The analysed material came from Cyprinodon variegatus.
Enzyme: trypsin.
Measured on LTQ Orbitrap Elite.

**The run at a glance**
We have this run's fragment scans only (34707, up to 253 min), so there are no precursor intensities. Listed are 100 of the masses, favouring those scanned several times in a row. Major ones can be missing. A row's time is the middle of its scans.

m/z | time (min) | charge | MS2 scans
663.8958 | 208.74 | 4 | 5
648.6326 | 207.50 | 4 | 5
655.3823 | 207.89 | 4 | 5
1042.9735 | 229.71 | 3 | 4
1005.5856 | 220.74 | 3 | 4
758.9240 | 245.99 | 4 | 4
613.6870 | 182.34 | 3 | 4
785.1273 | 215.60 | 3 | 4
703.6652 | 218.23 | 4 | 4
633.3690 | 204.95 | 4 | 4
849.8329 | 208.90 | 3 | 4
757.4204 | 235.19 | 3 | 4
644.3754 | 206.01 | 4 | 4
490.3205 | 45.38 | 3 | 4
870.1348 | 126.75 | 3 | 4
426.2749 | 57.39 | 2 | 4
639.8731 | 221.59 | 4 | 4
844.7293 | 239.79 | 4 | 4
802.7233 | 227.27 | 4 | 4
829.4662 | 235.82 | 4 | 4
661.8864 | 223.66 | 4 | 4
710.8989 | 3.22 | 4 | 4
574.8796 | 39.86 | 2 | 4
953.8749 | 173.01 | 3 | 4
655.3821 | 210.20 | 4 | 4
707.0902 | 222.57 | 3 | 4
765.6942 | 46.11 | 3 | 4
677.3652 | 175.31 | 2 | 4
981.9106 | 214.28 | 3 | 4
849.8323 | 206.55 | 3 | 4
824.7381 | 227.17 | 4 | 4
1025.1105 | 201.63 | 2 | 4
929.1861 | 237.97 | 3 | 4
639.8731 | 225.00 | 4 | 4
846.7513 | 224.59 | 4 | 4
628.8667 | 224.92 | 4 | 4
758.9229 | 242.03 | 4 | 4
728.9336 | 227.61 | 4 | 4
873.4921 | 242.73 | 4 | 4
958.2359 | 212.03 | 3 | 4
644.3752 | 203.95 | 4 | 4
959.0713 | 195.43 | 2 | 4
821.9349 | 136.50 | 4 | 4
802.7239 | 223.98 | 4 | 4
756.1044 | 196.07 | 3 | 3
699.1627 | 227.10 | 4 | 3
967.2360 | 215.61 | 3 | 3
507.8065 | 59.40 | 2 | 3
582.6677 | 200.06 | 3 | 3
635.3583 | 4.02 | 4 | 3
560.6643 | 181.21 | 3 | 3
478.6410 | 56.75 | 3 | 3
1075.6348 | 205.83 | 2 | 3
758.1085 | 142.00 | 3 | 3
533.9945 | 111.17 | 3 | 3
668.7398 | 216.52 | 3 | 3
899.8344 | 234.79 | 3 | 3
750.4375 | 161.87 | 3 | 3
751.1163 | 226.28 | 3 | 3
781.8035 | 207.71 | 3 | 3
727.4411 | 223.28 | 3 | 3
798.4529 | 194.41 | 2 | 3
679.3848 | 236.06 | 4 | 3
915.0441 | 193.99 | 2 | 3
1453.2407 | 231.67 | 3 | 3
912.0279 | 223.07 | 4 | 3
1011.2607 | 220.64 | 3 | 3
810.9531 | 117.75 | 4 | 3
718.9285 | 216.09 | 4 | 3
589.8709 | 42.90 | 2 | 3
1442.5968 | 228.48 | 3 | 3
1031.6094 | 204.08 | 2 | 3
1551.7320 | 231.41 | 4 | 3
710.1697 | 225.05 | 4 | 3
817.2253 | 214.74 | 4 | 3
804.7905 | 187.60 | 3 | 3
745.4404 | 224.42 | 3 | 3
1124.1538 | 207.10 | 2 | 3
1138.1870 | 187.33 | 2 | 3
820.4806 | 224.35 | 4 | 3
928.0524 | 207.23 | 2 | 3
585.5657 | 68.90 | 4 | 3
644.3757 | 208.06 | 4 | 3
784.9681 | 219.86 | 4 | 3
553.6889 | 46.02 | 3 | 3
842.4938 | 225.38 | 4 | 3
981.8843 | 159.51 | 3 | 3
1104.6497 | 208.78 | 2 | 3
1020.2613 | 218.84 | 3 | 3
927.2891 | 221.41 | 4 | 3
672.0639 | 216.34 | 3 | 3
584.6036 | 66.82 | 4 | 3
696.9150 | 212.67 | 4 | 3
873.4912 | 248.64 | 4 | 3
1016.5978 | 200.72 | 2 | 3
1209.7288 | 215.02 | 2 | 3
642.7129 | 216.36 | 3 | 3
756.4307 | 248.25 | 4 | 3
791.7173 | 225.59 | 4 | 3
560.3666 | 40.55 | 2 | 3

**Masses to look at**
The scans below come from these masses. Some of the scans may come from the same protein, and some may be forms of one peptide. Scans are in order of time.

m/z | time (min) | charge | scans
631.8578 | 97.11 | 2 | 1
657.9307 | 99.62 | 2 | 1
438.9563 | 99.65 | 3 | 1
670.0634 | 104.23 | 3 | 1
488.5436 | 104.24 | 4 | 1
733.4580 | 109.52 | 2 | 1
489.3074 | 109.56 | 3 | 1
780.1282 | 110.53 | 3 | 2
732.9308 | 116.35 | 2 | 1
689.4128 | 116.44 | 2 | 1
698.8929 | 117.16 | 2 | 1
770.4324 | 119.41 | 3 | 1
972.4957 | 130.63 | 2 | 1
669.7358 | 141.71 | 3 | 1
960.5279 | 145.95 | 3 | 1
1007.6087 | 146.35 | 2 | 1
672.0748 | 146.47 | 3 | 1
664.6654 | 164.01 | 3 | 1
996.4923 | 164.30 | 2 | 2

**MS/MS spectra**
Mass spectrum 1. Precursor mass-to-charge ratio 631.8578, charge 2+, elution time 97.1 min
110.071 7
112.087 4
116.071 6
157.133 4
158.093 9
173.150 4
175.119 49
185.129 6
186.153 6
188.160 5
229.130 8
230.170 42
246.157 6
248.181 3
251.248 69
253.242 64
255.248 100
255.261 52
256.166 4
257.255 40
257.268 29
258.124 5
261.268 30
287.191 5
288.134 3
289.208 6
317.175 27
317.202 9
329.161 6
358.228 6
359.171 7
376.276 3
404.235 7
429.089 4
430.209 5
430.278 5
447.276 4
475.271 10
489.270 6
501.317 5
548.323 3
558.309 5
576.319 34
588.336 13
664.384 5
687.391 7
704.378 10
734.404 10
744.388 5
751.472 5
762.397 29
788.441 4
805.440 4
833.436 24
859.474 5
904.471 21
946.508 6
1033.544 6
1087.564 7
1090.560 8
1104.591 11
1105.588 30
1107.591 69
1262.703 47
Call: (tmt)-SSATWAALAR
Confidence in the match: near certain, 99%
Other contenders: -
Fragment ions:
110.071 7 n/a
112.087 4 immonium R-NH3
116.071 6 n/a
157.133 4 n/a
158.093 9 y1-NH3
173.150 4 n/a
175.119 49 y1
185.129 6 n/a
186.153 6 n/a
188.160 5 n/a
229.130 8 y2-NH3
230.170 42 whole tag
246.157 6 y2
248.181 3 n/a
251.248 69 n/a
253.242 64 n/a
255.248 100 n/a
255.261 52 n/a
256.166 4 internal AAL
257.255 40 n/a
257.268 29 n/a
258.124 5 n/a
261.268 30 n/a
287.191 5 n/a
288.134 3 n/a
289.208 6 a1
317.175 27 n/a
317.202 9 b1
329.161 6 internal WAA
358.228 6 n/a
359.171 7 internal ATW
376.276 3 n/a
404.235 7 b2
429.089 4 n/a
430.209 5 internal ATWA
430.278 5 y4
447.276 4 a3
475.271 10 b3
489.270 6 n/a
501.317 5 y5
548.323 3 a4
558.309 5 b4-H2O
576.319 34 b4
588.336 13 n/a
664.384 5 n/a
687.391 7 y6
704.378 10 n/a
734.404 10 a5
744.388 5 b5-H2O
751.472 5 n/a
762.397 29 b5
788.441 4 y7
805.440 4 a6
833.436 24 b6
859.474 5 y8
904.471 21 b7
946.508 6 y9
1033.544 6 n/a
1087.564 7 n/a
1090.560 8 n/a
1104.591 11 n/a
1105.588 30 n/a
1107.591 69 n/a
1262.703 47 parent

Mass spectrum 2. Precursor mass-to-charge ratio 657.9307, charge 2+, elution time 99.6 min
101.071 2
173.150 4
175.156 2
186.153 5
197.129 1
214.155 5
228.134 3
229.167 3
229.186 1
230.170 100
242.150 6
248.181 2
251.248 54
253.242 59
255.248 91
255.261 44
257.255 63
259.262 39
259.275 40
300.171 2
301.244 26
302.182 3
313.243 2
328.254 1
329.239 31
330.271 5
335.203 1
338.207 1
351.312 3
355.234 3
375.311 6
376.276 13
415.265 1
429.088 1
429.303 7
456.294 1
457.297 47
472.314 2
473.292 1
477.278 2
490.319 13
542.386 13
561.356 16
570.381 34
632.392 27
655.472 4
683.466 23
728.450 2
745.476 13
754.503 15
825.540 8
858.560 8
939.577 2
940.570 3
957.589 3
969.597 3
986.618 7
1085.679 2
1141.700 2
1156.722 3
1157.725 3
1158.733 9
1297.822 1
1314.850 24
Call: (tmt)-VQLIAANK(tmt)
Confidence in the match: near certain, 99%
Other contenders: -
Fragment ions:
101.071 2 immonium Q
173.150 4 n/a
175.156 2 n/a
186.153 5 n/a
197.129 1 n/a
214.155 5 n/a
228.134 3 n/a
229.167 3 n/a
229.186 1 n/a
230.170 100 whole tag
242.150 6 n/a
248.181 2 n/a
251.248 54 n/a
253.242 59 n/a
255.248 91 n/a
255.261 44 n/a
257.255 63 n/a
259.262 39 n/a
259.275 40 n/a
300.171 2 n/a
301.244 26 a1
302.182 3 n/a
313.243 2 n/a
328.254 1 n/a
329.239 31 b1
330.271 5 n/a
335.203 1 n/a
338.207 1 n/a
351.312 3 n/a
355.234 3 internal QLI
375.311 6 n/a
376.276 13 y1
415.265 1 n/a
429.088 1 n/a
429.303 7 a2
456.294 1 n/a
457.297 47 b2
472.314 2 n/a
473.292 1 y2-NH3
477.278 2 n/a
490.319 13 y2
542.386 13 a3
561.356 16 y3
570.381 34 b3
632.392 27 y4
655.472 4 a4
683.466 23 b4
728.450 2 y5-NH3
745.476 13 y5
754.503 15 b5
825.540 8 b6
858.560 8 y6
939.577 2 b7
940.570 3 n/a
957.589 3 n/a
969.597 3 y7-NH3
986.618 7 y7
1085.679 2 n/a
1141.700 2 n/a
1156.722 3 n/a
1157.725 3 n/a
1158.733 9 n/a
1297.822 1 n/a
1314.850 24 parent

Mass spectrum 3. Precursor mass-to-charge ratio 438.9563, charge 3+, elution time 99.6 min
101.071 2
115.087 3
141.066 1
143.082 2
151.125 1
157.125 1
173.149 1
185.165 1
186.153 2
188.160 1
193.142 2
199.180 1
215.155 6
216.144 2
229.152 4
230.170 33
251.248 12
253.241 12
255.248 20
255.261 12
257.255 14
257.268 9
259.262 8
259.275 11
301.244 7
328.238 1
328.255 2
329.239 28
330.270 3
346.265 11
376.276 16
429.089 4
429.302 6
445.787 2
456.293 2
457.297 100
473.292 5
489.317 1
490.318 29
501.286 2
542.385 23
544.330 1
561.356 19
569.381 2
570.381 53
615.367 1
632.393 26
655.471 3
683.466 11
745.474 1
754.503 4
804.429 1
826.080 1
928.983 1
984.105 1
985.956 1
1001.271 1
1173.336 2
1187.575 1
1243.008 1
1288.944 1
The same neutral mass as scan 2, at another charge and at about the same time. Recurring here: scan 2's b3, b4, b5, y1, y2, y3, y4 and y5.
Call: (tmt)-VQLIAANK(tmt)
Confidence in the match: near certain, 99%
Other contenders: -
Fragment ions:
101.071 2 immonium Q
115.087 3 internal AA-CO
141.066 1 n/a
143.082 2 internal AA
151.125 1 n/a
157.125 1 n/a
173.149 1 n/a
185.165 1 n/a
186.153 2 n/a
188.160 1 n/a
193.142 2 n/a
199.180 1 n/a
215.155 6 n/a
216.144 2 n/a
229.152 4 n/a
230.170 33 whole tag
251.248 12 n/a
253.241 12 n/a
255.248 20 n/a
255.261 12 n/a
257.255 14 n/a
257.268 9 n/a
259.262 8 n/a
259.275 11 n/a
301.244 7 a1
328.238 1 n/a
328.255 2 n/a
329.239 28 b1
330.270 3 n/a
346.265 11 n/a
376.276 16 y1
429.089 4 n/a
429.302 6 a2
445.787 2 n/a
456.293 2 n/a
457.297 100 b2
473.292 5 y2-NH3
489.317 1 n/a
490.318 29 y2
501.286 2 n/a
542.385 23 a3
544.330 1 y3-NH3
561.356 19 y3
569.381 2 n/a
570.381 53 b3
615.367 1 y4-NH3
632.393 26 y4
655.471 3 a4
683.466 11 b4
745.474 1 y5
754.503 4 b5
804.429 1 n/a
826.080 1 n/a
928.983 1 n/a
984.105 1 n/a
985.956 1 n/a
1001.271 1 n/a
1173.336 2 n/a
1187.575 1 n/a
1243.008 1 n/a
1288.944 1 n/a

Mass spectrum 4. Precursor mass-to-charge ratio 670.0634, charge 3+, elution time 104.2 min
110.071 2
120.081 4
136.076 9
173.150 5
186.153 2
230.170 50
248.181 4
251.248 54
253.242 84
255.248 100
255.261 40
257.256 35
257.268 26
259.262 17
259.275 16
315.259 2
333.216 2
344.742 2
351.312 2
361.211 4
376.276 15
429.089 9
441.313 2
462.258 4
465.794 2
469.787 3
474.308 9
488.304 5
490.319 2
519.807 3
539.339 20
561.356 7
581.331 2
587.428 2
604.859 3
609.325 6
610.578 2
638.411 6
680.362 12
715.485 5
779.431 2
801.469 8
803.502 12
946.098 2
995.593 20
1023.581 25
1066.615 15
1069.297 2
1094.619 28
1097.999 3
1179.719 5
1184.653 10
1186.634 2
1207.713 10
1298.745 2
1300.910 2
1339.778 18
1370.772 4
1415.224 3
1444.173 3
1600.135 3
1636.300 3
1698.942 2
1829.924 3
Call: (tmt)-K(tmt)E(cam)SYAIYVYK(tmt)
Confidence in the match: toss-up, 40%
Other contenders: another sequence or form (toss-up, 60%)
Fragment ions:
110.071 2 n/a
120.081 4 n/a
136.076 9 immonium Y
173.150 5 n/a
186.153 2 n/a
230.170 50 whole tag
248.181 4 n/a
251.248 54 n/a
253.242 84 n/a
255.248 100 n/a
255.261 40 n/a
257.256 35 n/a
257.268 26 n/a
259.262 17 n/a
259.275 16 n/a
315.259 2 n/a
333.216 2 n/a
344.742 2 n/a
351.312 2 n/a
361.211 4 n/a
376.276 15 y1
429.089 9 n/a
441.313 2 n/a
462.258 4 n/a
465.794 2 n/a
469.787 3 n/a
474.308 9 n/a
488.304 5 n/a
490.319 2 n/a
519.807 3 n/a
539.339 20 y2
561.356 7 n/a
581.331 2 n/a
587.428 2 b1
604.859 3 n/a
609.325 6 n/a
610.578 2 n/a
638.411 6 y3
680.362 12 n/a
715.485 5 n/a
779.431 2 n/a
801.469 8 y4
803.502 12 n/a
946.098 2 n/a
995.593 20 a4
1023.581 25 b4
1066.615 15 n/a
1069.297 2 n/a
1094.619 28 b5
1097.999 3 n/a
1179.719 5 a6
1184.653 10 n/a
1186.634 2 n/a
1207.713 10 b6
1298.745 2 n/a
1300.910 2 n/a
1339.778 18 n/a
1370.772 4 b7
1415.224 3 n/a
1444.173 3 n/a
1600.135 3 n/a
1636.300 3 n/a
1698.942 2 n/a
1829.924 3 n/a

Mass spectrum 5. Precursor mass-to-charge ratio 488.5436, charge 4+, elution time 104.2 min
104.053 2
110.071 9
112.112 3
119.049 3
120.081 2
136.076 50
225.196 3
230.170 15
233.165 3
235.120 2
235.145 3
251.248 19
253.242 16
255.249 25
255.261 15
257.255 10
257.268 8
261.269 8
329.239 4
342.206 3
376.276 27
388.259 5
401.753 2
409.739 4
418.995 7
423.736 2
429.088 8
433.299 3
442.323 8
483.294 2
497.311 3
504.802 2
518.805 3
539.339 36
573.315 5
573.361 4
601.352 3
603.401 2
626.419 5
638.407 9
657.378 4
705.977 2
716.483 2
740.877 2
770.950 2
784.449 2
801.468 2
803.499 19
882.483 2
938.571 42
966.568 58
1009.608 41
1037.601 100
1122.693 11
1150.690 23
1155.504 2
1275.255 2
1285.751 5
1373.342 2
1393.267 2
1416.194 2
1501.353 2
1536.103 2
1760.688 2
Call: (tmt)-K(tmt)ESYAIYVYK(tmt)
Confidence in the match: near certain, 99%
Other contenders: -
Fragment ions:
104.053 2 n/a
110.071 9 n/a
112.112 3 n/a
119.049 3 n/a
120.081 2 n/a
136.076 50 immonium Y
225.196 3 n/a
230.170 15 whole tag
233.165 3 n/a
235.120 2 n/a
235.145 3 n/a
251.248 19 n/a
253.242 16 n/a
255.249 25 n/a
255.261 15 n/a
257.255 10 n/a
257.268 8 n/a
261.269 8 n/a
329.239 4 n/a
342.206 3 n/a
376.276 27 y1
388.259 5 n/a
401.753 2 n/a
409.739 4 n/a
418.995 7 n/a
423.736 2 n/a
429.088 8 n/a
433.299 3 n/a
442.323 8 n/a
483.294 2 n/a
497.311 3 n/a
504.802 2 n/a
518.805 3 n/a
539.339 36 y2
573.315 5 n/a
573.361 4 n/a
601.352 3 n/a
603.401 2 n/a
626.419 5 n/a
638.407 9 y3
657.378 4 b7++
705.977 2 n/a
716.483 2 n/a
740.877 2 n/a
770.950 2 n/a
784.449 2 y4-NH3
801.468 2 y4
803.499 19 b3
882.483 2 n/a
938.571 42 a4
966.568 58 b4
1009.608 41 a5
1037.601 100 b5
1122.693 11 a6
1150.690 23 b6
1155.504 2 n/a
1275.255 2 n/a
1285.751 5 n/a
1373.342 2 n/a
1393.267 2 n/a
1416.194 2 n/a
1501.353 2 n/a
1536.103 2 n/a
1760.688 2 n/a

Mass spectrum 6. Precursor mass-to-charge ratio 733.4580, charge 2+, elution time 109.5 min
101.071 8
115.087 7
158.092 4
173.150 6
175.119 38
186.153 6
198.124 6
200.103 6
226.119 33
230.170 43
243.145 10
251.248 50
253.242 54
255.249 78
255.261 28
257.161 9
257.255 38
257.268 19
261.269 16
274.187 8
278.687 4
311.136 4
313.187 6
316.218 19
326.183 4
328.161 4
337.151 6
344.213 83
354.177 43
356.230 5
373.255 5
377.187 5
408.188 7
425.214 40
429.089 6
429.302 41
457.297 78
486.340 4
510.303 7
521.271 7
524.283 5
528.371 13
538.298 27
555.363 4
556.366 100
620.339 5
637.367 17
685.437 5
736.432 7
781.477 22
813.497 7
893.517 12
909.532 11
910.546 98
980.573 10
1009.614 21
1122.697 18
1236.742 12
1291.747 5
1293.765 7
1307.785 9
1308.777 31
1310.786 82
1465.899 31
Call: (tmt)-NLVPQQALVVR
Confidence in the match: near certain, 99%
Other contenders: -
Fragment ions:
101.071 8 immonium Q
115.087 7 n/a
158.092 4 y1-NH3
173.150 6 n/a
175.119 38 y1
186.153 6 n/a
198.124 6 internal PQ-CO
200.103 6 internal QA
226.119 33 internal PQ
230.170 43 whole tag
243.145 10 n/a
251.248 50 n/a
253.242 54 n/a
255.249 78 n/a
255.261 28 n/a
257.161 9 y2-NH3
257.255 38 n/a
257.268 19 n/a
261.269 16 n/a
274.187 8 y2
278.687 4 n/a
311.136 4 n/a
313.187 6 internal QAL
316.218 19 a1
326.183 4 n/a
328.161 4 internal QQA
337.151 6 n/a
344.213 83 b1
354.177 43 internal PQQ
356.230 5 y3-NH3
373.255 5 y3
377.187 5 n/a
408.188 7 n/a
425.214 40 internal PQQA
429.089 6 n/a
429.302 41 a2
457.297 78 b2
486.340 4 y4
510.303 7 n/a
521.271 7 n/a
524.283 5 n/a
528.371 13 a3
538.298 27 internal PQQAL
555.363 4 n/a
556.366 100 b3
620.339 5 n/a
637.367 17 internal PQQALV
685.437 5 y6
736.432 7 n/a
781.477 22 b5
813.497 7 y7
893.517 12 y8-NH3
909.532 11 b6
910.546 98 y8
980.573 10 b7
1009.614 21 y9
1122.697 18 y10
1236.742 12 n/a
1291.747 5 n/a
1293.765 7 n/a
1307.785 9 n/a
1308.777 31 n/a
1310.786 82 n/a
1465.899 31 parent

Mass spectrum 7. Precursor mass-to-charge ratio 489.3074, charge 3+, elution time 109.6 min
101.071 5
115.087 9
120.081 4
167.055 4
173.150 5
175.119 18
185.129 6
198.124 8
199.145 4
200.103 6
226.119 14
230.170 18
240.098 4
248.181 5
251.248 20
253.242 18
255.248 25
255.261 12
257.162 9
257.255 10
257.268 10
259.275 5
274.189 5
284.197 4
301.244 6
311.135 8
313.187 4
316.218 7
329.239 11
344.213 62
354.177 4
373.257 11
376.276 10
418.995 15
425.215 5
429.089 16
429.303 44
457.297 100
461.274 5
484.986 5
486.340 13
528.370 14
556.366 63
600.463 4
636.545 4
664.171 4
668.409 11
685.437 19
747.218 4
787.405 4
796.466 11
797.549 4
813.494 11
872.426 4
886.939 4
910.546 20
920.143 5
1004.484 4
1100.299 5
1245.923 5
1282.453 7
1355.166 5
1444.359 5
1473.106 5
The same neutral mass as scan 6, at another charge and at about the same time. Recurring here: that scan's b3, y1, y2, y3, y4, y6, y7 and y8.
Call: (tmt)-NLVPQQALVVR
Confidence in the match: near certain, 99%
Other contenders: -
Fragment ions:
101.071 5 immonium Q
115.087 9 n/a
120.081 4 n/a
167.055 4 n/a
173.150 5 n/a
175.119 18 y1
185.129 6 internal AL
198.124 8 internal PQ-CO
199.145 4 internal VV
200.103 6 internal QA
226.119 14 internal PQ
230.170 18 whole tag
240.098 4 n/a
248.181 5 n/a
251.248 20 n/a
253.242 18 n/a
255.248 25 n/a
255.261 12 n/a
257.162 9 y2-NH3
257.255 10 n/a
257.268 10 n/a
259.275 5 n/a
274.189 5 y2
284.197 4 internal ALV
301.244 6 n/a
311.135 8 n/a
313.187 4 internal QAL
316.218 7 a1
329.239 11 n/a
344.213 62 b1
354.177 4 internal PQQ
373.257 11 y3
376.276 10 n/a
418.995 15 n/a
425.215 5 internal PQQA
429.089 16 n/a
429.303 44 a2
457.297 100 b2
461.274 5 n/a
484.986 5 n/a
486.340 13 y4
528.370 14 a3
556.366 63 b3
600.463 4 n/a
636.545 4 n/a
664.171 4 n/a
668.409 11 y6-NH3
685.437 19 y6
747.218 4 n/a
787.405 4 n/a
796.466 11 y7-NH3
797.549 4 n/a
813.494 11 y7
872.426 4 n/a
886.939 4 n/a
910.546 20 y8
920.143 5 n/a
1004.484 4 n/a
1100.299 5 n/a
1245.923 5 n/a
1282.453 7 n/a
1355.166 5 n/a
1444.359 5 n/a
1473.106 5 n/a

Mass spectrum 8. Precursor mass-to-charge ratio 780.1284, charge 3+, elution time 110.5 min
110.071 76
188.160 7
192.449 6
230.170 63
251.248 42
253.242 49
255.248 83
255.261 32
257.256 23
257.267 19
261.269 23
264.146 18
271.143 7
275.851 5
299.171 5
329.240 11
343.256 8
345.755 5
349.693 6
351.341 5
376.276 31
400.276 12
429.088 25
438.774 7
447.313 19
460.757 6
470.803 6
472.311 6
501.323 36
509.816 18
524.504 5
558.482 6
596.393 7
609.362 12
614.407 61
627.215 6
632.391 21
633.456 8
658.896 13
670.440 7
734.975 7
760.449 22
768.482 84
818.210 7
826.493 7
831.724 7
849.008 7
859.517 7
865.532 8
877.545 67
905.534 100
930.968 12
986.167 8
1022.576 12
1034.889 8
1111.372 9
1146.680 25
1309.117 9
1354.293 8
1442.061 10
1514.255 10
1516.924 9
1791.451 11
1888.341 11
Call: (tmt)-VATLPGHIQAVYVQNAAK(tmt)
Confidence in the match: near certain, 99%
Other contenders: -
Fragment ions:
110.071 76 immonium H
188.160 7 n/a
192.449 6 n/a
230.170 63 whole tag
251.248 42 n/a
253.242 49 n/a
255.248 83 n/a
255.261 32 n/a
257.256 23 n/a
257.267 19 n/a
261.269 23 n/a
264.146 18 n/a
271.143 7 n/a
275.851 5 n/a
299.171 5 internal QAV
329.240 11 b1
343.256 8 n/a
345.755 5 n/a
349.693 6 n/a
351.341 5 n/a
376.276 31 y1
400.276 12 b2
429.088 25 n/a
438.774 7 n/a
447.313 19 y2
460.757 6 n/a
470.803 6 n/a
472.311 6 n/a
501.323 36 b3
509.816 18 b8++
524.504 5 n/a
558.482 6 n/a
596.393 7 b4-H2O
609.362 12 b10++
614.407 61 b4
627.215 6 n/a
632.391 21 y4
633.456 8 n/a
658.896 13 b11++
670.440 7 n/a
734.975 7 n/a
760.449 22 y5
768.482 84 b6
818.210 7 n/a
826.493 7 n/a
831.724 7 n/a
849.008 7 n/a
859.517 7 y6
865.532 8 n/a
877.545 67 a7
905.534 100 b7
930.968 12 n/a
986.167 8 n/a
1022.576 12 y7
1034.889 8 n/a
1111.372 9 n/a
1146.680 25 b9
1309.117 9 n/a
1354.293 8 n/a
1442.061 10 n/a
1514.255 10 n/a
1516.924 9 n/a
1791.451 11 n/a
1888.341 11 n/a

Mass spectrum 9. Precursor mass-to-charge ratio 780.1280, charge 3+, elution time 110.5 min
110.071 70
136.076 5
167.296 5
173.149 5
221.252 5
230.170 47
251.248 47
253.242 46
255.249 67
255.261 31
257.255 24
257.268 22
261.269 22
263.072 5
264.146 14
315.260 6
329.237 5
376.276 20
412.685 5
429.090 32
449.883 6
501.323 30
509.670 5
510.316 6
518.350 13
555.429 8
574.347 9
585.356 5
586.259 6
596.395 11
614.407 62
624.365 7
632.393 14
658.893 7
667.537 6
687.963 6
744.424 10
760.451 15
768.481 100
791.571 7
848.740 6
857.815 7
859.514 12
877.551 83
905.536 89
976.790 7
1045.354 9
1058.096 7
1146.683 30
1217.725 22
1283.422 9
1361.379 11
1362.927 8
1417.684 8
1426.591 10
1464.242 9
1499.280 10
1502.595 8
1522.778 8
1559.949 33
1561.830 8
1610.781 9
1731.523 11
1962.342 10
Same precursor as scan 8 and at about the same time. The peaks in common include scan 8's b6, b7, b9, b11++, y1, y4, y5 and y6.
Call: (tmt)-VATLPGHIQAVYVQNAAK(tmt)
Confidence in the match: near certain, 99%
Other contenders: -
Fragment ions:
110.071 70 immonium H
136.076 5 immonium Y
167.296 5 n/a
173.149 5 n/a
221.252 5 n/a
230.170 47 whole tag
251.248 47 n/a
253.242 46 n/a
255.249 67 n/a
255.261 31 n/a
257.255 24 n/a
257.268 22 n/a
261.269 22 n/a
263.072 5 n/a
264.146 14 n/a
315.260 6 n/a
329.237 5 b1
376.276 20 y1
412.685 5 n/a
429.090 32 n/a
449.883 6 n/a
501.323 30 b3
509.670 5 n/a
510.316 6 n/a
518.350 13 y3
555.429 8 n/a
574.347 9 n/a
585.356 5 n/a
586.259 6 n/a
596.395 11 b4-H2O
614.407 62 b4
624.365 7 n/a
632.393 14 y4
658.893 7 b11++
667.537 6 n/a
687.963 6 n/a
744.424 10 n/a
760.451 15 y5
768.481 100 b6
791.571 7 n/a
848.740 6 n/a
857.815 7 n/a
859.514 12 y6
877.551 83 a7
905.536 89 b7
976.790 7 n/a
1045.354 9 n/a
1058.096 7 n/a
1146.683 30 b9
1217.725 22 b10
1283.422 9 n/a
1361.379 11 n/a
1362.927 8 n/a
1417.684 8 n/a
1426.591 10 n/a
1464.242 9 n/a
1499.280 10 n/a
1502.595 8 n/a
1522.778 8 n/a
1559.949 33 n/a
1561.830 8 n/a
1610.781 9 n/a
1731.523 11 n/a
1962.342 10 n/a

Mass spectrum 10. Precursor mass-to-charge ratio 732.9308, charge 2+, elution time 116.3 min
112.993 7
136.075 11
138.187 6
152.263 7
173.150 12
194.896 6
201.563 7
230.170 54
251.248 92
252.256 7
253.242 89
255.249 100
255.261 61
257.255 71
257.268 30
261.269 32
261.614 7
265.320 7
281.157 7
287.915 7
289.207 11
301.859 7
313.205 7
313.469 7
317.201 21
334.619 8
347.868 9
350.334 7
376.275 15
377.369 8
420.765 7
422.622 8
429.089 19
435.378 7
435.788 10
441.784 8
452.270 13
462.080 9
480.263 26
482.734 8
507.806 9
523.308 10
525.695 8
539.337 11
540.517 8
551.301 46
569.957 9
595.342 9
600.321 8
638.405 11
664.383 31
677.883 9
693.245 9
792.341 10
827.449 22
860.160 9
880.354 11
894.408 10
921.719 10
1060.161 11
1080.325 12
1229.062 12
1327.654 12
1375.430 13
Relative to scan 5, the neutral mass is about 486.30 Da lighter. The peaks in common include that scan's y1, y2 and y3. Shifted by that mass: scan 5's b3 to 317.201 (b1 here), b4 to 480.263 (b2 here), b5 to 551.301 (b3 here), b6 to 664.383 (b4 here).
Call: (tmt)-SYAIYVYK(tmt)
Confidence in the match: near certain, 99%
Other contenders: -
Fragment ions:
112.993 7 n/a
136.075 11 immonium Y
138.187 6 n/a
152.263 7 n/a
173.150 12 n/a
194.896 6 n/a
201.563 7 n/a
230.170 54 whole tag
251.248 92 n/a
252.256 7 n/a
253.242 89 n/a
255.249 100 n/a
255.261 61 n/a
257.255 71 n/a
257.268 30 n/a
261.269 32 n/a
261.614 7 n/a
265.320 7 n/a
281.157 7 n/a
287.915 7 n/a
289.207 11 a1
301.859 7 n/a
313.205 7 n/a
313.469 7 n/a
317.201 21 b1
334.619 8 n/a
347.868 9 n/a
350.334 7 n/a
376.275 15 y1
377.369 8 n/a
420.765 7 n/a
422.622 8 n/a
429.089 19 n/a
435.378 7 n/a
435.788 10 n/a
441.784 8 n/a
452.270 13 a2
462.080 9 n/a
480.263 26 b2
482.734 8 n/a
507.806 9 n/a
523.308 10 a3
525.695 8 n/a
539.337 11 y2
540.517 8 n/a
551.301 46 b3
569.957 9 n/a
595.342 9 n/a
600.321 8 n/a
638.405 11 y3
664.383 31 b4
677.883 9 n/a
693.245 9 n/a
792.341 10 n/a
827.449 22 b5
860.160 9 n/a
880.354 11 n/a
894.408 10 n/a
921.719 10 n/a
1060.161 11 n/a
1080.325 12 n/a
1229.062 12 n/a
1327.654 12 n/a
1375.430 13 n/a

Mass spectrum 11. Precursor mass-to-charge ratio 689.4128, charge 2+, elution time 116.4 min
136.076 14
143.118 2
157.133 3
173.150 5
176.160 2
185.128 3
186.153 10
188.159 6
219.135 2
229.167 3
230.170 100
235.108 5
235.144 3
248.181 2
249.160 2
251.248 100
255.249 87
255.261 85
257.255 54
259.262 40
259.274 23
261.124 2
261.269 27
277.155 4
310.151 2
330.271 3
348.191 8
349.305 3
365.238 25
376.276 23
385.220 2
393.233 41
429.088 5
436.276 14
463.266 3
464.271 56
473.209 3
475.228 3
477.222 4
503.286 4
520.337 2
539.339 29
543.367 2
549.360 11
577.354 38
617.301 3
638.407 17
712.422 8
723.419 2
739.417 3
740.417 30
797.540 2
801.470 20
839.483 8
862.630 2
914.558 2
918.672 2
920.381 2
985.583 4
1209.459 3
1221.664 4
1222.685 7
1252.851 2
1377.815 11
Relative to scan 10, the neutral mass is about 87.04 Da lighter. Shared peaks include that scan's y1, y2 and y3. Moved by the same mass: that scan's b2 to 393.233 (b1 here), b3 to 464.271 (b2 here), b4 to 577.354 (b3 here), b5 to 740.417 (b4 here).
Call: (tmt)-YAIYVYK(tmt)
Confidence in the match: near certain, 99%
Other contenders: -
Fragment ions:
136.076 14 immonium Y
143.118 2 n/a
157.133 3 n/a
173.150 5 n/a
176.160 2 n/a
185.128 3 n/a
186.153 10 n/a
188.159 6 n/a
219.135 2 n/a
229.167 3 n/a
230.170 100 whole tag
235.108 5 n/a
235.144 3 n/a
248.181 2 n/a
249.160 2 n/a
251.248 100 n/a
255.249 87 n/a
255.261 85 n/a
257.255 54 n/a
259.262 40 n/a
259.274 23 n/a
261.124 2 n/a
261.269 27 n/a
277.155 4 n/a
310.151 2 n/a
330.271 3 n/a
348.191 8 internal AIY
349.305 3 n/a
365.238 25 a1
376.276 23 y1
385.220 2 n/a
393.233 41 b1
429.088 5 n/a
436.276 14 a2
463.266 3 n/a
464.271 56 b2
473.209 3 n/a
475.228 3 n/a
477.222 4 n/a
503.286 4 n/a
520.337 2 n/a
539.339 29 y2
543.367 2 n/a
549.360 11 a3
577.354 38 b3
617.301 3 n/a
638.407 17 y3
712.422 8 a4
723.419 2 n/a
739.417 3 n/a
740.417 30 b4
797.540 2 n/a
801.470 20 y4
839.483 8 b5
862.630 2 n/a
914.558 2 y5
918.672 2 n/a
920.381 2 n/a
985.583 4 y6
1209.459 3 n/a
1221.664 4 n/a
1222.685 7 n/a
1252.851 2 n/a
1377.815 11 parent

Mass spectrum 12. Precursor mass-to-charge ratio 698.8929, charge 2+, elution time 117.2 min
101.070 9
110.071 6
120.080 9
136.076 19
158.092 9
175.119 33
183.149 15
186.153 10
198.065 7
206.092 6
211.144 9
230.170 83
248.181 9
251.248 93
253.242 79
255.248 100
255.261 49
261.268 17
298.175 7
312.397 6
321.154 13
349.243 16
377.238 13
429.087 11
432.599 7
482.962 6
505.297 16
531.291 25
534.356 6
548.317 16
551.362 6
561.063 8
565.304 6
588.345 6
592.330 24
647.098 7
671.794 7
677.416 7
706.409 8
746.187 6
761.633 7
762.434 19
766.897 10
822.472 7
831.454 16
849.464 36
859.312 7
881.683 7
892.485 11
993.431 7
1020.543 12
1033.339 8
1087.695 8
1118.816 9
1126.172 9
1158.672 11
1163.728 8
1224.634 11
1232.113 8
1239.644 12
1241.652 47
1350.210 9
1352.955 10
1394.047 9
Call: (tmt)-FQSLGSPLYR
Confidence in the match: near certain, 99%
Other contenders: -
Fragment ions:
101.070 9 immonium Q
110.071 6 n/a
120.080 9 immonium F
136.076 19 immonium Y
158.092 9 y1-NH3
175.119 33 y1
183.149 15 n/a
186.153 10 n/a
198.065 7 n/a
206.092 6 n/a
211.144 9 n/a
230.170 83 whole tag
248.181 9 n/a
251.248 93 n/a
253.242 79 n/a
255.248 100 n/a
255.261 49 n/a
261.268 17 n/a
298.175 7 internal SPL
312.397 6 n/a
321.154 13 y2-NH3
349.243 16 a1
377.238 13 b1
429.087 11 n/a
432.599 7 n/a
482.962 6 n/a
505.297 16 b2
531.291 25 y4-NH3
534.356 6 n/a
548.317 16 y4
551.362 6 n/a
561.063 8 n/a
565.304 6 n/a
588.345 6 n/a
592.330 24 b3
647.098 7 n/a
671.794 7 n/a
677.416 7 n/a
706.409 8 n/a
746.187 6 n/a
761.633 7 n/a
762.434 19 b5
766.897 10 n/a
822.472 7 n/a
831.454 16 b6-H2O
849.464 36 b6
859.312 7 n/a
881.683 7 n/a
892.485 11 y8
993.431 7 n/a
1020.543 12 y9
1033.339 8 n/a
1087.695 8 n/a
1118.816 9 n/a
1126.172 9 n/a
1158.672 11 n/a
1163.728 8 n/a
1224.634 11 n/a
1232.113 8 n/a
1239.644 12 n/a
1241.652 47 n/a
1350.210 9 n/a
1352.955 10 n/a
1394.047 9 n/a

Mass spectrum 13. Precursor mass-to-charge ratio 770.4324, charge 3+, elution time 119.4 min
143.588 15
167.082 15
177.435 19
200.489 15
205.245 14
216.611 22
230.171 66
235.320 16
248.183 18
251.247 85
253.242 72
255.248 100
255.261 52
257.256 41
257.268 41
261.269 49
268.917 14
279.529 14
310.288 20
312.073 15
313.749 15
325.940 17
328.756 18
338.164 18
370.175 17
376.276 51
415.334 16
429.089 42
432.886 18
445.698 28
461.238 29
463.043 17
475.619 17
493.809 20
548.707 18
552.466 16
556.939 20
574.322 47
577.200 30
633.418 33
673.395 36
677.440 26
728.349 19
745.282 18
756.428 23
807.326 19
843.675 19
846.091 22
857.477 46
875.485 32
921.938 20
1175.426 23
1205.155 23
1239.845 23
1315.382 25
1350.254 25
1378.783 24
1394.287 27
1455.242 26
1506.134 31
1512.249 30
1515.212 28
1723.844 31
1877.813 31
Call: (tmt)-AC(cam)LVTTITSSGPSQSTIK(tmt)
Confidence in the match: very likely, 90%
Other contenders: -
Fragment ions:
143.588 15 n/a
167.082 15 n/a
177.435 19 n/a
200.489 15 n/a
205.245 14 n/a
216.611 22 n/a
230.171 66 whole tag
235.320 16 n/a
248.183 18 n/a
251.247 85 n/a
253.242 72 n/a
255.248 100 n/a
255.261 52 n/a
257.256 41 n/a
257.268 41 n/a
261.269 49 n/a
268.917 14 n/a
279.529 14 n/a
310.288 20 n/a
312.073 15 n/a
313.749 15 n/a
325.940 17 n/a
328.756 18 n/a
338.164 18 n/a
370.175 17 n/a
376.276 51 y1
415.334 16 n/a
429.089 42 n/a
432.886 18 n/a
445.698 28 n/a
461.238 29 b2
463.043 17 n/a
475.619 17 n/a
493.809 20 n/a
548.707 18 n/a
552.466 16 n/a
556.939 20 n/a
574.322 47 b3
577.200 30 n/a
633.418 33 n/a
673.395 36 b4
677.440 26 y4
728.349 19 n/a
745.282 18 n/a
756.428 23 b5-H2O
807.326 19 n/a
843.675 19 n/a
846.091 22 n/a
857.477 46 b6-H2O
875.485 32 b6
921.938 20 n/a
1175.426 23 n/a
1205.155 23 n/a
1239.845 23 n/a
1315.382 25 n/a
1350.254 25 n/a
1378.783 24 n/a
1394.287 27 n/a
1455.242 26 n/a
1506.134 31 n/a
1512.249 30 n/a
1515.212 28 n/a
1723.844 31 n/a
1877.813 31 n/a

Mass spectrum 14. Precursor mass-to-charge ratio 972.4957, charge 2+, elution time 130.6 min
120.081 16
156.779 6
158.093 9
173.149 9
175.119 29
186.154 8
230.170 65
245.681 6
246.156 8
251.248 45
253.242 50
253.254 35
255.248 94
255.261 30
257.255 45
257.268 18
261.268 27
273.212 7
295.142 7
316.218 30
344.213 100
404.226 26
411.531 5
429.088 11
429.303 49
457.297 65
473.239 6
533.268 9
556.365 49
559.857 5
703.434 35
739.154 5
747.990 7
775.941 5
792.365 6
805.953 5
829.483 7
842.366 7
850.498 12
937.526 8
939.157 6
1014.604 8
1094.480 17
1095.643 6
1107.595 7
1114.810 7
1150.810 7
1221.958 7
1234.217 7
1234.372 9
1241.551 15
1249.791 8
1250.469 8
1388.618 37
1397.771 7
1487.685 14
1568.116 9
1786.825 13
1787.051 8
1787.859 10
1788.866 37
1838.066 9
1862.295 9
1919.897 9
Call: (tmt)-NIVFFSTNC(cam)VEGTAR
Confidence in the match: near certain, 99%
Other contenders: -
Fragment ions:
120.081 16 immonium F
156.779 6 n/a
158.093 9 y1-NH3
173.149 9 n/a
175.119 29 y1
186.154 8 n/a
230.170 65 whole tag
245.681 6 n/a
246.156 8 y2
251.248 45 n/a
253.242 50 n/a
253.254 35 n/a
255.248 94 n/a
255.261 30 n/a
257.255 45 n/a
257.268 18 n/a
261.268 27 n/a
273.212 7 n/a
295.142 7 internal FF
316.218 30 a1
344.213 100 b1
404.226 26 y4
411.531 5 n/a
429.088 11 n/a
429.303 49 a2
457.297 65 b2
473.239 6 n/a
533.268 9 y5
556.365 49 b3
559.857 5 n/a
703.434 35 b4
739.154 5 n/a
747.990 7 n/a
775.941 5 n/a
792.365 6 y7
805.953 5 n/a
829.483 7 n/a
842.366 7 n/a
850.498 12 b5
937.526 8 b6
939.157 6 n/a
1014.604 8 n/a
1094.480 17 y10
1095.643 6 n/a
1107.595 7 n/a
1114.810 7 n/a
1150.810 7 n/a
1221.958 7 n/a
1234.217 7 n/a
1234.372 9 n/a
1241.551 15 y11
1249.791 8 n/a
1250.469 8 n/a
1388.618 37 y12
1397.771 7 n/a
1487.685 14 y13
1568.116 9 n/a
1786.825 13 n/a
1787.051 8 n/a
1787.859 10 n/a
1788.866 37 n/a
1838.066 9 n/a
1862.295 9 n/a
1919.897 9 n/a

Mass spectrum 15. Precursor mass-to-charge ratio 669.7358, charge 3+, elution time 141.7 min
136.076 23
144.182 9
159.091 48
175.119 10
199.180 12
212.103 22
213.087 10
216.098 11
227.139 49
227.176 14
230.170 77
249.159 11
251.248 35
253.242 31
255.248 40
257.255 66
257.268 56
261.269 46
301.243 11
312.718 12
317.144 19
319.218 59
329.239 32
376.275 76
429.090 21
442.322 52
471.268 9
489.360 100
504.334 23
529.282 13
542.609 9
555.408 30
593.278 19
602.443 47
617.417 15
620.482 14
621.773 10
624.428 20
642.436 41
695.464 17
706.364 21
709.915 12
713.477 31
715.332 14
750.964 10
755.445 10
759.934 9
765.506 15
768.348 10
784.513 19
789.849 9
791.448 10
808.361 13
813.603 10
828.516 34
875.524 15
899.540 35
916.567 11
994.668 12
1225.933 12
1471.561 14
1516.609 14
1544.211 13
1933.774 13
Call: (tmt)-VLISAADQNTYILK(tmt)
Confidence in the match: near certain, 99%
Other contenders: -
Fragment ions:
136.076 23 immonium Y
144.182 9 n/a
159.091 48 n/a
175.119 10 n/a
199.180 12 n/a
212.103 22 n/a
213.087 10 n/a
216.098 11 n/a
227.139 49 n/a
227.176 14 n/a
230.170 77 whole tag
249.159 11 n/a
251.248 35 n/a
253.242 31 n/a
255.248 40 n/a
257.255 66 n/a
257.268 56 n/a
261.269 46 n/a
301.243 11 a1
312.718 12 n/a
317.144 19 n/a
319.218 59 n/a
329.239 32 b1
376.275 76 y1
429.090 21 n/a
442.322 52 b2
471.268 9 n/a
489.360 100 y2
504.334 23 n/a
529.282 13 n/a
542.609 9 n/a
555.408 30 b3
593.278 19 n/a
602.443 47 y3
617.417 15 n/a
620.482 14 n/a
621.773 10 n/a
624.428 20 b4-H2O
642.436 41 b4
695.464 17 b5-H2O
706.364 21 n/a
709.915 12 n/a
713.477 31 b5
715.332 14 n/a
750.964 10 n/a
755.445 10 n/a
759.934 9 n/a
765.506 15 y4
768.348 10 n/a
784.513 19 b6
789.849 9 n/a
791.448 10 n/a
808.361 13 n/a
813.603 10 n/a
828.516 34 n/a
875.524 15 n/a
899.540 35 b7
916.567 11 n/a
994.668 12 n/a
1225.933 12 n/a
1471.561 14 n/a
1516.609 14 n/a
1544.211 13 n/a
1933.774 13 n/a

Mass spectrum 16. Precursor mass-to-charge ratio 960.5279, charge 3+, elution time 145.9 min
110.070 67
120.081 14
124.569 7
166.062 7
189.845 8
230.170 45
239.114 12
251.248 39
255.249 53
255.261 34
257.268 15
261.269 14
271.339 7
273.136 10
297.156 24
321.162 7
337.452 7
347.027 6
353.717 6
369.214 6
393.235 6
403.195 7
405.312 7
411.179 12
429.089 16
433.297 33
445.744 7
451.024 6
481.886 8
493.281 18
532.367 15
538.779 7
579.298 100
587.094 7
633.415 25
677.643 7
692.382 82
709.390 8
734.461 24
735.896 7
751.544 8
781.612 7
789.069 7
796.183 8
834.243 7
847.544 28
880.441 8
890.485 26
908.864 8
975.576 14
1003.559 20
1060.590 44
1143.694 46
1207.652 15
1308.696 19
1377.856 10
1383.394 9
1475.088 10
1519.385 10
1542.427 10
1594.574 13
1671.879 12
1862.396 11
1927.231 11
Call: (tmt)-YADLPTLGFTHYQPAQLTTVGK(tmt)
Confidence in the match: near certain, 99%
Other contenders: -
Fragment ions:
110.070 67 immonium H
120.081 14 immonium F
124.569 7 n/a
166.062 7 n/a
189.845 8 n/a
230.170 45 whole tag
239.114 12 internal TH
251.248 39 n/a
255.249 53 n/a
255.261 34 n/a
257.268 15 n/a
261.269 14 n/a
271.339 7 n/a
273.136 10 n/a
297.156 24 internal QPA
321.162 7 n/a
337.452 7 n/a
347.027 6 n/a
353.717 6 n/a
369.214 6 internal PTLG
393.235 6 b1
403.195 7 n/a
405.312 7 n/a
411.179 12 n/a
429.089 16 n/a
433.297 33 y2
445.744 7 n/a
451.024 6 n/a
481.886 8 n/a
493.281 18 n/a
532.367 15 y3
538.779 7 n/a
579.298 100 b3
587.094 7 n/a
633.415 25 y4
677.643 7 n/a
692.382 82 b4
709.390 8 y11-NH3++
734.461 24 y5
735.896 7 n/a
751.544 8 n/a
781.612 7 n/a
789.069 7 n/a
796.183 8 n/a
834.243 7 n/a
847.544 28 y6
880.441 8 n/a
890.485 26 b6
908.864 8 n/a
975.576 14 a7
1003.559 20 b7
1060.590 44 b8
1143.694 46 y9
1207.652 15 b9
1308.696 19 b10
1377.856 10 n/a
1383.394 9 n/a
1475.088 10 n/a
1519.385 10 n/a
1542.427 10 n/a
1594.574 13 n/a
1671.879 12 n/a
1862.396 11 n/a
1927.231 11 n/a

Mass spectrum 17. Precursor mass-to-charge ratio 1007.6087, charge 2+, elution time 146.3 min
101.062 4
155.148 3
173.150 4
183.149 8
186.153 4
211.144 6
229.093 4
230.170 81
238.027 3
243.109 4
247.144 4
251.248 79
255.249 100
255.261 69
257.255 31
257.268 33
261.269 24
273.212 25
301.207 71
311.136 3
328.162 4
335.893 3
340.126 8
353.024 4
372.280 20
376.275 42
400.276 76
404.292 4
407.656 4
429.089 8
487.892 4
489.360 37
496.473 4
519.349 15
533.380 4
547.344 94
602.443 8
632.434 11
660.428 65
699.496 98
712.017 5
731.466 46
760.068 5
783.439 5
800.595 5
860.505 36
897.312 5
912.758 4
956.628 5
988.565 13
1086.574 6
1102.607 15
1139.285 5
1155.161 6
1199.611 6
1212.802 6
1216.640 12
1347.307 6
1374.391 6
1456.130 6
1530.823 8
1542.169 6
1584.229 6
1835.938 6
Call: (tmt)-AVFLAEQNNVPILK(tmt)
Confidence in the match: near certain, 99%
Other contenders: -
Fragment ions:
101.062 4 n/a
155.148 3 n/a
173.150 4 n/a
183.149 8 internal PI-CO
186.153 4 n/a
211.144 6 internal PI
229.093 4 internal NN
230.170 81 whole tag
238.027 3 n/a
243.109 4 internal QN
247.144 4 internal VF
251.248 79 n/a
255.249 100 n/a
255.261 69 n/a
257.255 31 n/a
257.268 33 n/a
261.269 24 n/a
273.212 25 a1
301.207 71 b1
311.136 3 n/a
328.162 4 internal NNV
335.893 3 n/a
340.126 8 n/a
353.024 4 n/a
372.280 20 a2
376.275 42 y1
400.276 76 b2
404.292 4 n/a
407.656 4 n/a
429.089 8 n/a
487.892 4 n/a
489.360 37 y2
496.473 4 n/a
519.349 15 a3
533.380 4 n/a
547.344 94 b3
602.443 8 y3
632.434 11 a4
660.428 65 b4
699.496 98 y4
712.017 5 n/a
731.466 46 b5
760.068 5 n/a
783.439 5 n/a
800.595 5 n/a
860.505 36 b6
897.312 5 n/a
912.758 4 n/a
956.628 5 n/a
988.565 13 b7
1086.574 6 n/a
1102.607 15 b8
1139.285 5 n/a
1155.161 6 n/a
1199.611 6 n/a
1212.802 6 n/a
1216.640 12 n/a
1347.307 6 n/a
1374.391 6 n/a
1456.130 6 n/a
1530.823 8 n/a
1542.169 6 n/a
1584.229 6 n/a
1835.938 6 n/a

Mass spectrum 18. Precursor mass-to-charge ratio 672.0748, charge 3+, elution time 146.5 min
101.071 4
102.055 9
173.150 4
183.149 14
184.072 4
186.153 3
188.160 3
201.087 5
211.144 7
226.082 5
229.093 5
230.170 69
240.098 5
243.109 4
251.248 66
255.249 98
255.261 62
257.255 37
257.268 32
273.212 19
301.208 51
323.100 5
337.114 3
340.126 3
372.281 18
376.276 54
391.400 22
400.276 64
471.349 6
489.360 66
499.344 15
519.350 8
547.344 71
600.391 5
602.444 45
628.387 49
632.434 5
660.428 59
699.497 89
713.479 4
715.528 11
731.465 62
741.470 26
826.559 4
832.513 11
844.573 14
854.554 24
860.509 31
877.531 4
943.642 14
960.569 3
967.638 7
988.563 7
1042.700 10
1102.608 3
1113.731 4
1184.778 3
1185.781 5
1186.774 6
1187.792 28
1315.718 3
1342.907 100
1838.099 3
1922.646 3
Same neutral mass as scan 17, at another charge and at about the same time. Shared peaks include that scan's b5, b6, b7, b8, y1, y2, y3 and y4.
Call: (tmt)-AVFLAEQNNVPILK(tmt)
Confidence in the match: near certain, 99%
Other contenders: -
Fragment ions:
101.071 4 immonium Q
102.055 9 immonium E
173.150 4 n/a
183.149 14 internal PI-CO
184.072 4 n/a
186.153 3 n/a
188.160 3 n/a
201.087 5 internal AE
211.144 7 internal PI
226.082 5 n/a
229.093 5 internal NN
230.170 69 whole tag
240.098 5 n/a
243.109 4 internal QN
251.248 66 n/a
255.249 98 n/a
255.261 62 n/a
257.255 37 n/a
257.268 32 n/a
273.212 19 a1
301.208 51 b1
323.100 5 n/a
337.114 3 n/a
340.126 3 n/a
372.281 18 a2
376.276 54 y1
391.400 22 n/a
400.276 64 b2
471.349 6 y2-H2O
489.360 66 y2
499.344 15 n/a
519.350 8 a3
547.344 71 b3
600.391 5 n/a
602.444 45 y3
628.387 49 n/a
632.434 5 a4
660.428 59 b4
699.497 89 y4
713.479 4 n/a
715.528 11 n/a
731.465 62 b5
741.470 26 n/a
826.559 4 n/a
832.513 11 a6
844.573 14 n/a
854.554 24 n/a
860.509 31 b6
877.531 4 n/a
943.642 14 n/a
960.569 3 a7
967.638 7 n/a
988.563 7 b7
1042.700 10 n/a
1102.608 3 b8
1113.731 4 n/a
1184.778 3 n/a
1185.781 5 n/a
1186.774 6 n/a
1187.792 28 n/a
1315.718 3 b10
1342.907 100 n/a
1838.099 3 n/a
1922.646 3 n/a

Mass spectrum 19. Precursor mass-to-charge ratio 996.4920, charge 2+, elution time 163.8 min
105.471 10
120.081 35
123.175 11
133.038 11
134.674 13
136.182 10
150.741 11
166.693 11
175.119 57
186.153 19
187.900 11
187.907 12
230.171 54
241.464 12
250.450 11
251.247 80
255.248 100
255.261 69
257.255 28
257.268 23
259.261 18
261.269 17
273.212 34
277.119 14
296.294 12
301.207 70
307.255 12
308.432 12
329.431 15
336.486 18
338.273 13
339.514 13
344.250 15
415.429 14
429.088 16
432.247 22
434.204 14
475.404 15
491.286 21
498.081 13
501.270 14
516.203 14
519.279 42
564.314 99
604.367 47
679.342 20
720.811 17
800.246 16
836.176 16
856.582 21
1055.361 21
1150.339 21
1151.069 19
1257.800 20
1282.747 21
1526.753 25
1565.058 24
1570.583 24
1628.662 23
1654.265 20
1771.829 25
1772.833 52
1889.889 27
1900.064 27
Call: (tmt)-AMSIM(ox)NSFVSDIFER
Confidence in the match: very likely, 90%
Other contenders: -
Fragment ions:
105.471 10 n/a
120.081 35 immonium F
123.175 11 n/a
133.038 11 n/a
134.674 13 n/a
136.182 10 n/a
150.741 11 n/a
166.693 11 n/a
175.119 57 y1
186.153 19 n/a
187.900 11 n/a
187.907 12 n/a
230.171 54 whole tag
241.464 12 n/a
250.450 11 n/a
251.247 80 n/a
255.248 100 n/a
255.261 69 n/a
257.255 28 n/a
257.268 23 n/a
259.261 18 n/a
261.269 17 n/a
273.212 34 a1
277.119 14 n/a
296.294 12 n/a
301.207 70 b1
307.255 12 n/a
308.432 12 n/a
329.431 15 n/a
336.486 18 n/a
338.273 13 n/a
339.514 13 n/a
344.250 15 n/a
415.429 14 n/a
429.088 16 n/a
432.247 22 b2
434.204 14 y3-NH3
475.404 15 n/a
491.286 21 a3
498.081 13 n/a
501.270 14 b3-H2O
516.203 14 n/a
519.279 42 b3
564.314 99 y4
604.367 47 n/a
679.342 20 y5
720.811 17 n/a
800.246 16 n/a
836.176 16 n/a
856.582 21 n/a
1055.361 21 n/a
1150.339 21 n/a
1151.069 19 n/a
1257.800 20 n/a
1282.747 21 n/a
1526.753 25 n/a
1565.058 24 n/a
1570.583 24 n/a
1628.662 23 n/a
1654.265 20 n/a
1771.829 25 n/a
1772.833 52 n/a
1889.889 27 n/a
1900.064 27 n/a

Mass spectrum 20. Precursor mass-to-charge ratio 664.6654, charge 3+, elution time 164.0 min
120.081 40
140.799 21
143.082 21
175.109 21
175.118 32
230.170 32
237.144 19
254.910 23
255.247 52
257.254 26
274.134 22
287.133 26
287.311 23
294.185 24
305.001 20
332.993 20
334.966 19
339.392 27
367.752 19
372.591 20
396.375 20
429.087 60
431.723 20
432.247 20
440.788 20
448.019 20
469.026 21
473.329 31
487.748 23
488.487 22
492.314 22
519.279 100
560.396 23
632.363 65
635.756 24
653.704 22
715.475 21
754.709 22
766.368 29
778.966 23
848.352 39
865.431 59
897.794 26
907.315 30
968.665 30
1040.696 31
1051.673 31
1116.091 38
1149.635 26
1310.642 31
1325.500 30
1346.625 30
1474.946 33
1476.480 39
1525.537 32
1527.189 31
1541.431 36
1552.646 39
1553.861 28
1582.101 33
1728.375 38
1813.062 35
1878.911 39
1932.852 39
The same neutral mass as scan 19, at another charge and at about the same time. Recurring here: scan 19's b2, b3 and y1.
Call: (tmt)-AMSIM(ox)NSFVSDIFER
Confidence in the match: very likely, 90%
Other contenders: -
Fragment ions:
120.081 40 immonium F
140.799 21 n/a
143.082 21 n/a
175.109 21 n/a
175.118 32 y1
230.170 32 whole tag
237.144 19 n/a
254.910 23 n/a
255.247 52 n/a
257.254 26 n/a
274.134 22 n/a
287.133 26 y2-NH3
287.311 23 n/a
294.185 24 n/a
305.001 20 n/a
332.993 20 n/a
334.966 19 n/a
339.392 27 n/a
367.752 19 n/a
372.591 20 n/a
396.375 20 n/a
429.087 60 n/a
431.723 20 n/a
432.247 20 b2
440.788 20 n/a
448.019 20 n/a
469.026 21 n/a
473.329 31 n/a
487.748 23 n/a
488.487 22 n/a
492.314 22 n/a
519.279 100 b3
560.396 23 n/a
632.363 65 b4
635.756 24 n/a
653.704 22 n/a
715.475 21 n/a
754.709 22 n/a
766.368 29 y6
778.966 23 n/a
848.352 39 n/a
865.431 59 y7
897.794 26 n/a
907.315 30 n/a
968.665 30 n/a
1040.696 31 n/a
1051.673 31 n/a
1116.091 38 n/a
1149.635 26 n/a
1310.642 31 n/a
1325.500 30 n/a
1346.625 30 n/a
1474.946 33 n/a
1476.480 39 n/a
1525.537 32 n/a
1527.189 31 n/a
1541.431 36 n/a
1552.646 39 n/a
1553.861 28 n/a
1582.101 33 n/a
1728.375 38 n/a
1813.062 35 n/a
1878.911 39 n/a
1932.852 39 n/a

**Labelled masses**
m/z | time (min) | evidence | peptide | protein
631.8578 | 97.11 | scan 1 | (tmt)-SSATWAALAR | Sodium/potassium-transporting ATPase subunit alpha (A0A3Q2FU86)
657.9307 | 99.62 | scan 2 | (tmt)-VQLIAANK(tmt) | 60S ribosomal protein L18a (A0A3Q2DED9)
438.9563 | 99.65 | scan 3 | (tmt)-VQLIAANK(tmt) | 60S ribosomal protein L18a (A0A3Q2DED9)
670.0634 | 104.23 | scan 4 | (tmt)-K(tmt)E(cam)SYAIYVYK(tmt) (only a guess) | Histone H2B (A0A3Q2CE71), if the peptide is right
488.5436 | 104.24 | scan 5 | (tmt)-K(tmt)ESYAIYVYK(tmt) | Histone H2B (A0A3Q2CE71)
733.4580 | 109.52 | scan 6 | (tmt)-NLVPQQALVVR | Sodium/potassium-transporting ATPase subunit alpha (A0A3Q2FU86)
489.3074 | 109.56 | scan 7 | (tmt)-NLVPQQALVVR | Sodium/potassium-transporting ATPase subunit alpha (A0A3Q2FU86)
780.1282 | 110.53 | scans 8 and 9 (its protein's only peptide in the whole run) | (tmt)-VATLPGHIQAVYVQNAAK(tmt) | AP-3 complex subunit delta-1 (A0A3Q2DMX6) (rests on one peptide)
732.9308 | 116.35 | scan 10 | (tmt)-SYAIYVYK(tmt) | Histone H2B (A0A3Q2CE71)
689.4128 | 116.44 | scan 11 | (tmt)-YAIYVYK(tmt) | Histone H2B (A0A3Q2CE71)
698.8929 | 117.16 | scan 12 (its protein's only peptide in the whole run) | (tmt)-FQSLGSPLYR | Ras-related protein Rab-7b (A0A3Q2DKG8) (rests on one peptide)
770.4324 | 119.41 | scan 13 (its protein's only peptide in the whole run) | (tmt)-AC(cam)LVTTITSSGPSQSTIK(tmt) | WD repeat-containing protein 11 (A0A3Q2EAX0) (rests on one peptide)
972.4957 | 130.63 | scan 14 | (tmt)-NIVFFSTNC(cam)VEGTAR | Sodium/potassium-transporting ATPase subunit alpha (A0A3Q2FU86)
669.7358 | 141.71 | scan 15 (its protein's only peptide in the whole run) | (tmt)-VLISAADQNTYILK(tmt) | Vitellogenin domain-containing protein (A0A3Q2FF28) (rests on one peptide)
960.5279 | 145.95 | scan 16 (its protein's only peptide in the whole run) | (tmt)-YADLPTLGFTHYQPAQLTTVGK(tmt) | Adenylosuccinate lyase (A0A3Q2CBI9) (rests on one peptide)
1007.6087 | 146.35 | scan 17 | (tmt)-AVFLAEQNNVPILK(tmt) | Sodium/potassium-transporting ATPase subunit alpha (A0A3Q2FU86)
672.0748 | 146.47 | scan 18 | (tmt)-AVFLAEQNNVPILK(tmt) | Sodium/potassium-transporting ATPase subunit alpha (A0A3Q2FU86)
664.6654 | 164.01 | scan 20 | (tmt)-AMSIM(ox)NSFVSDIFER | Histone H2B (A0A3Q2CE71)
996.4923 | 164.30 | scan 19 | (tmt)-AMSIM(ox)NSFVSDIFER | Histone H2B (A0A3Q2CE71)

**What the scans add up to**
- Scans 1, 6, 7, 14, 17 and 18: 4 peptides of Sodium/potassium-transporting ATPase subunit alpha (A0A3Q2FU86). These scans cover residues 68-78, 146-160, 319-328 and 336-349 of its 928 residues.
- Scans 5, 10, 11, 19 and 20: 4 peptides of Histone H2B (A0A3Q2CE71). These scans cover residues 48-57 and 72-86 of its 139 residues. Scan 4 may belong here too.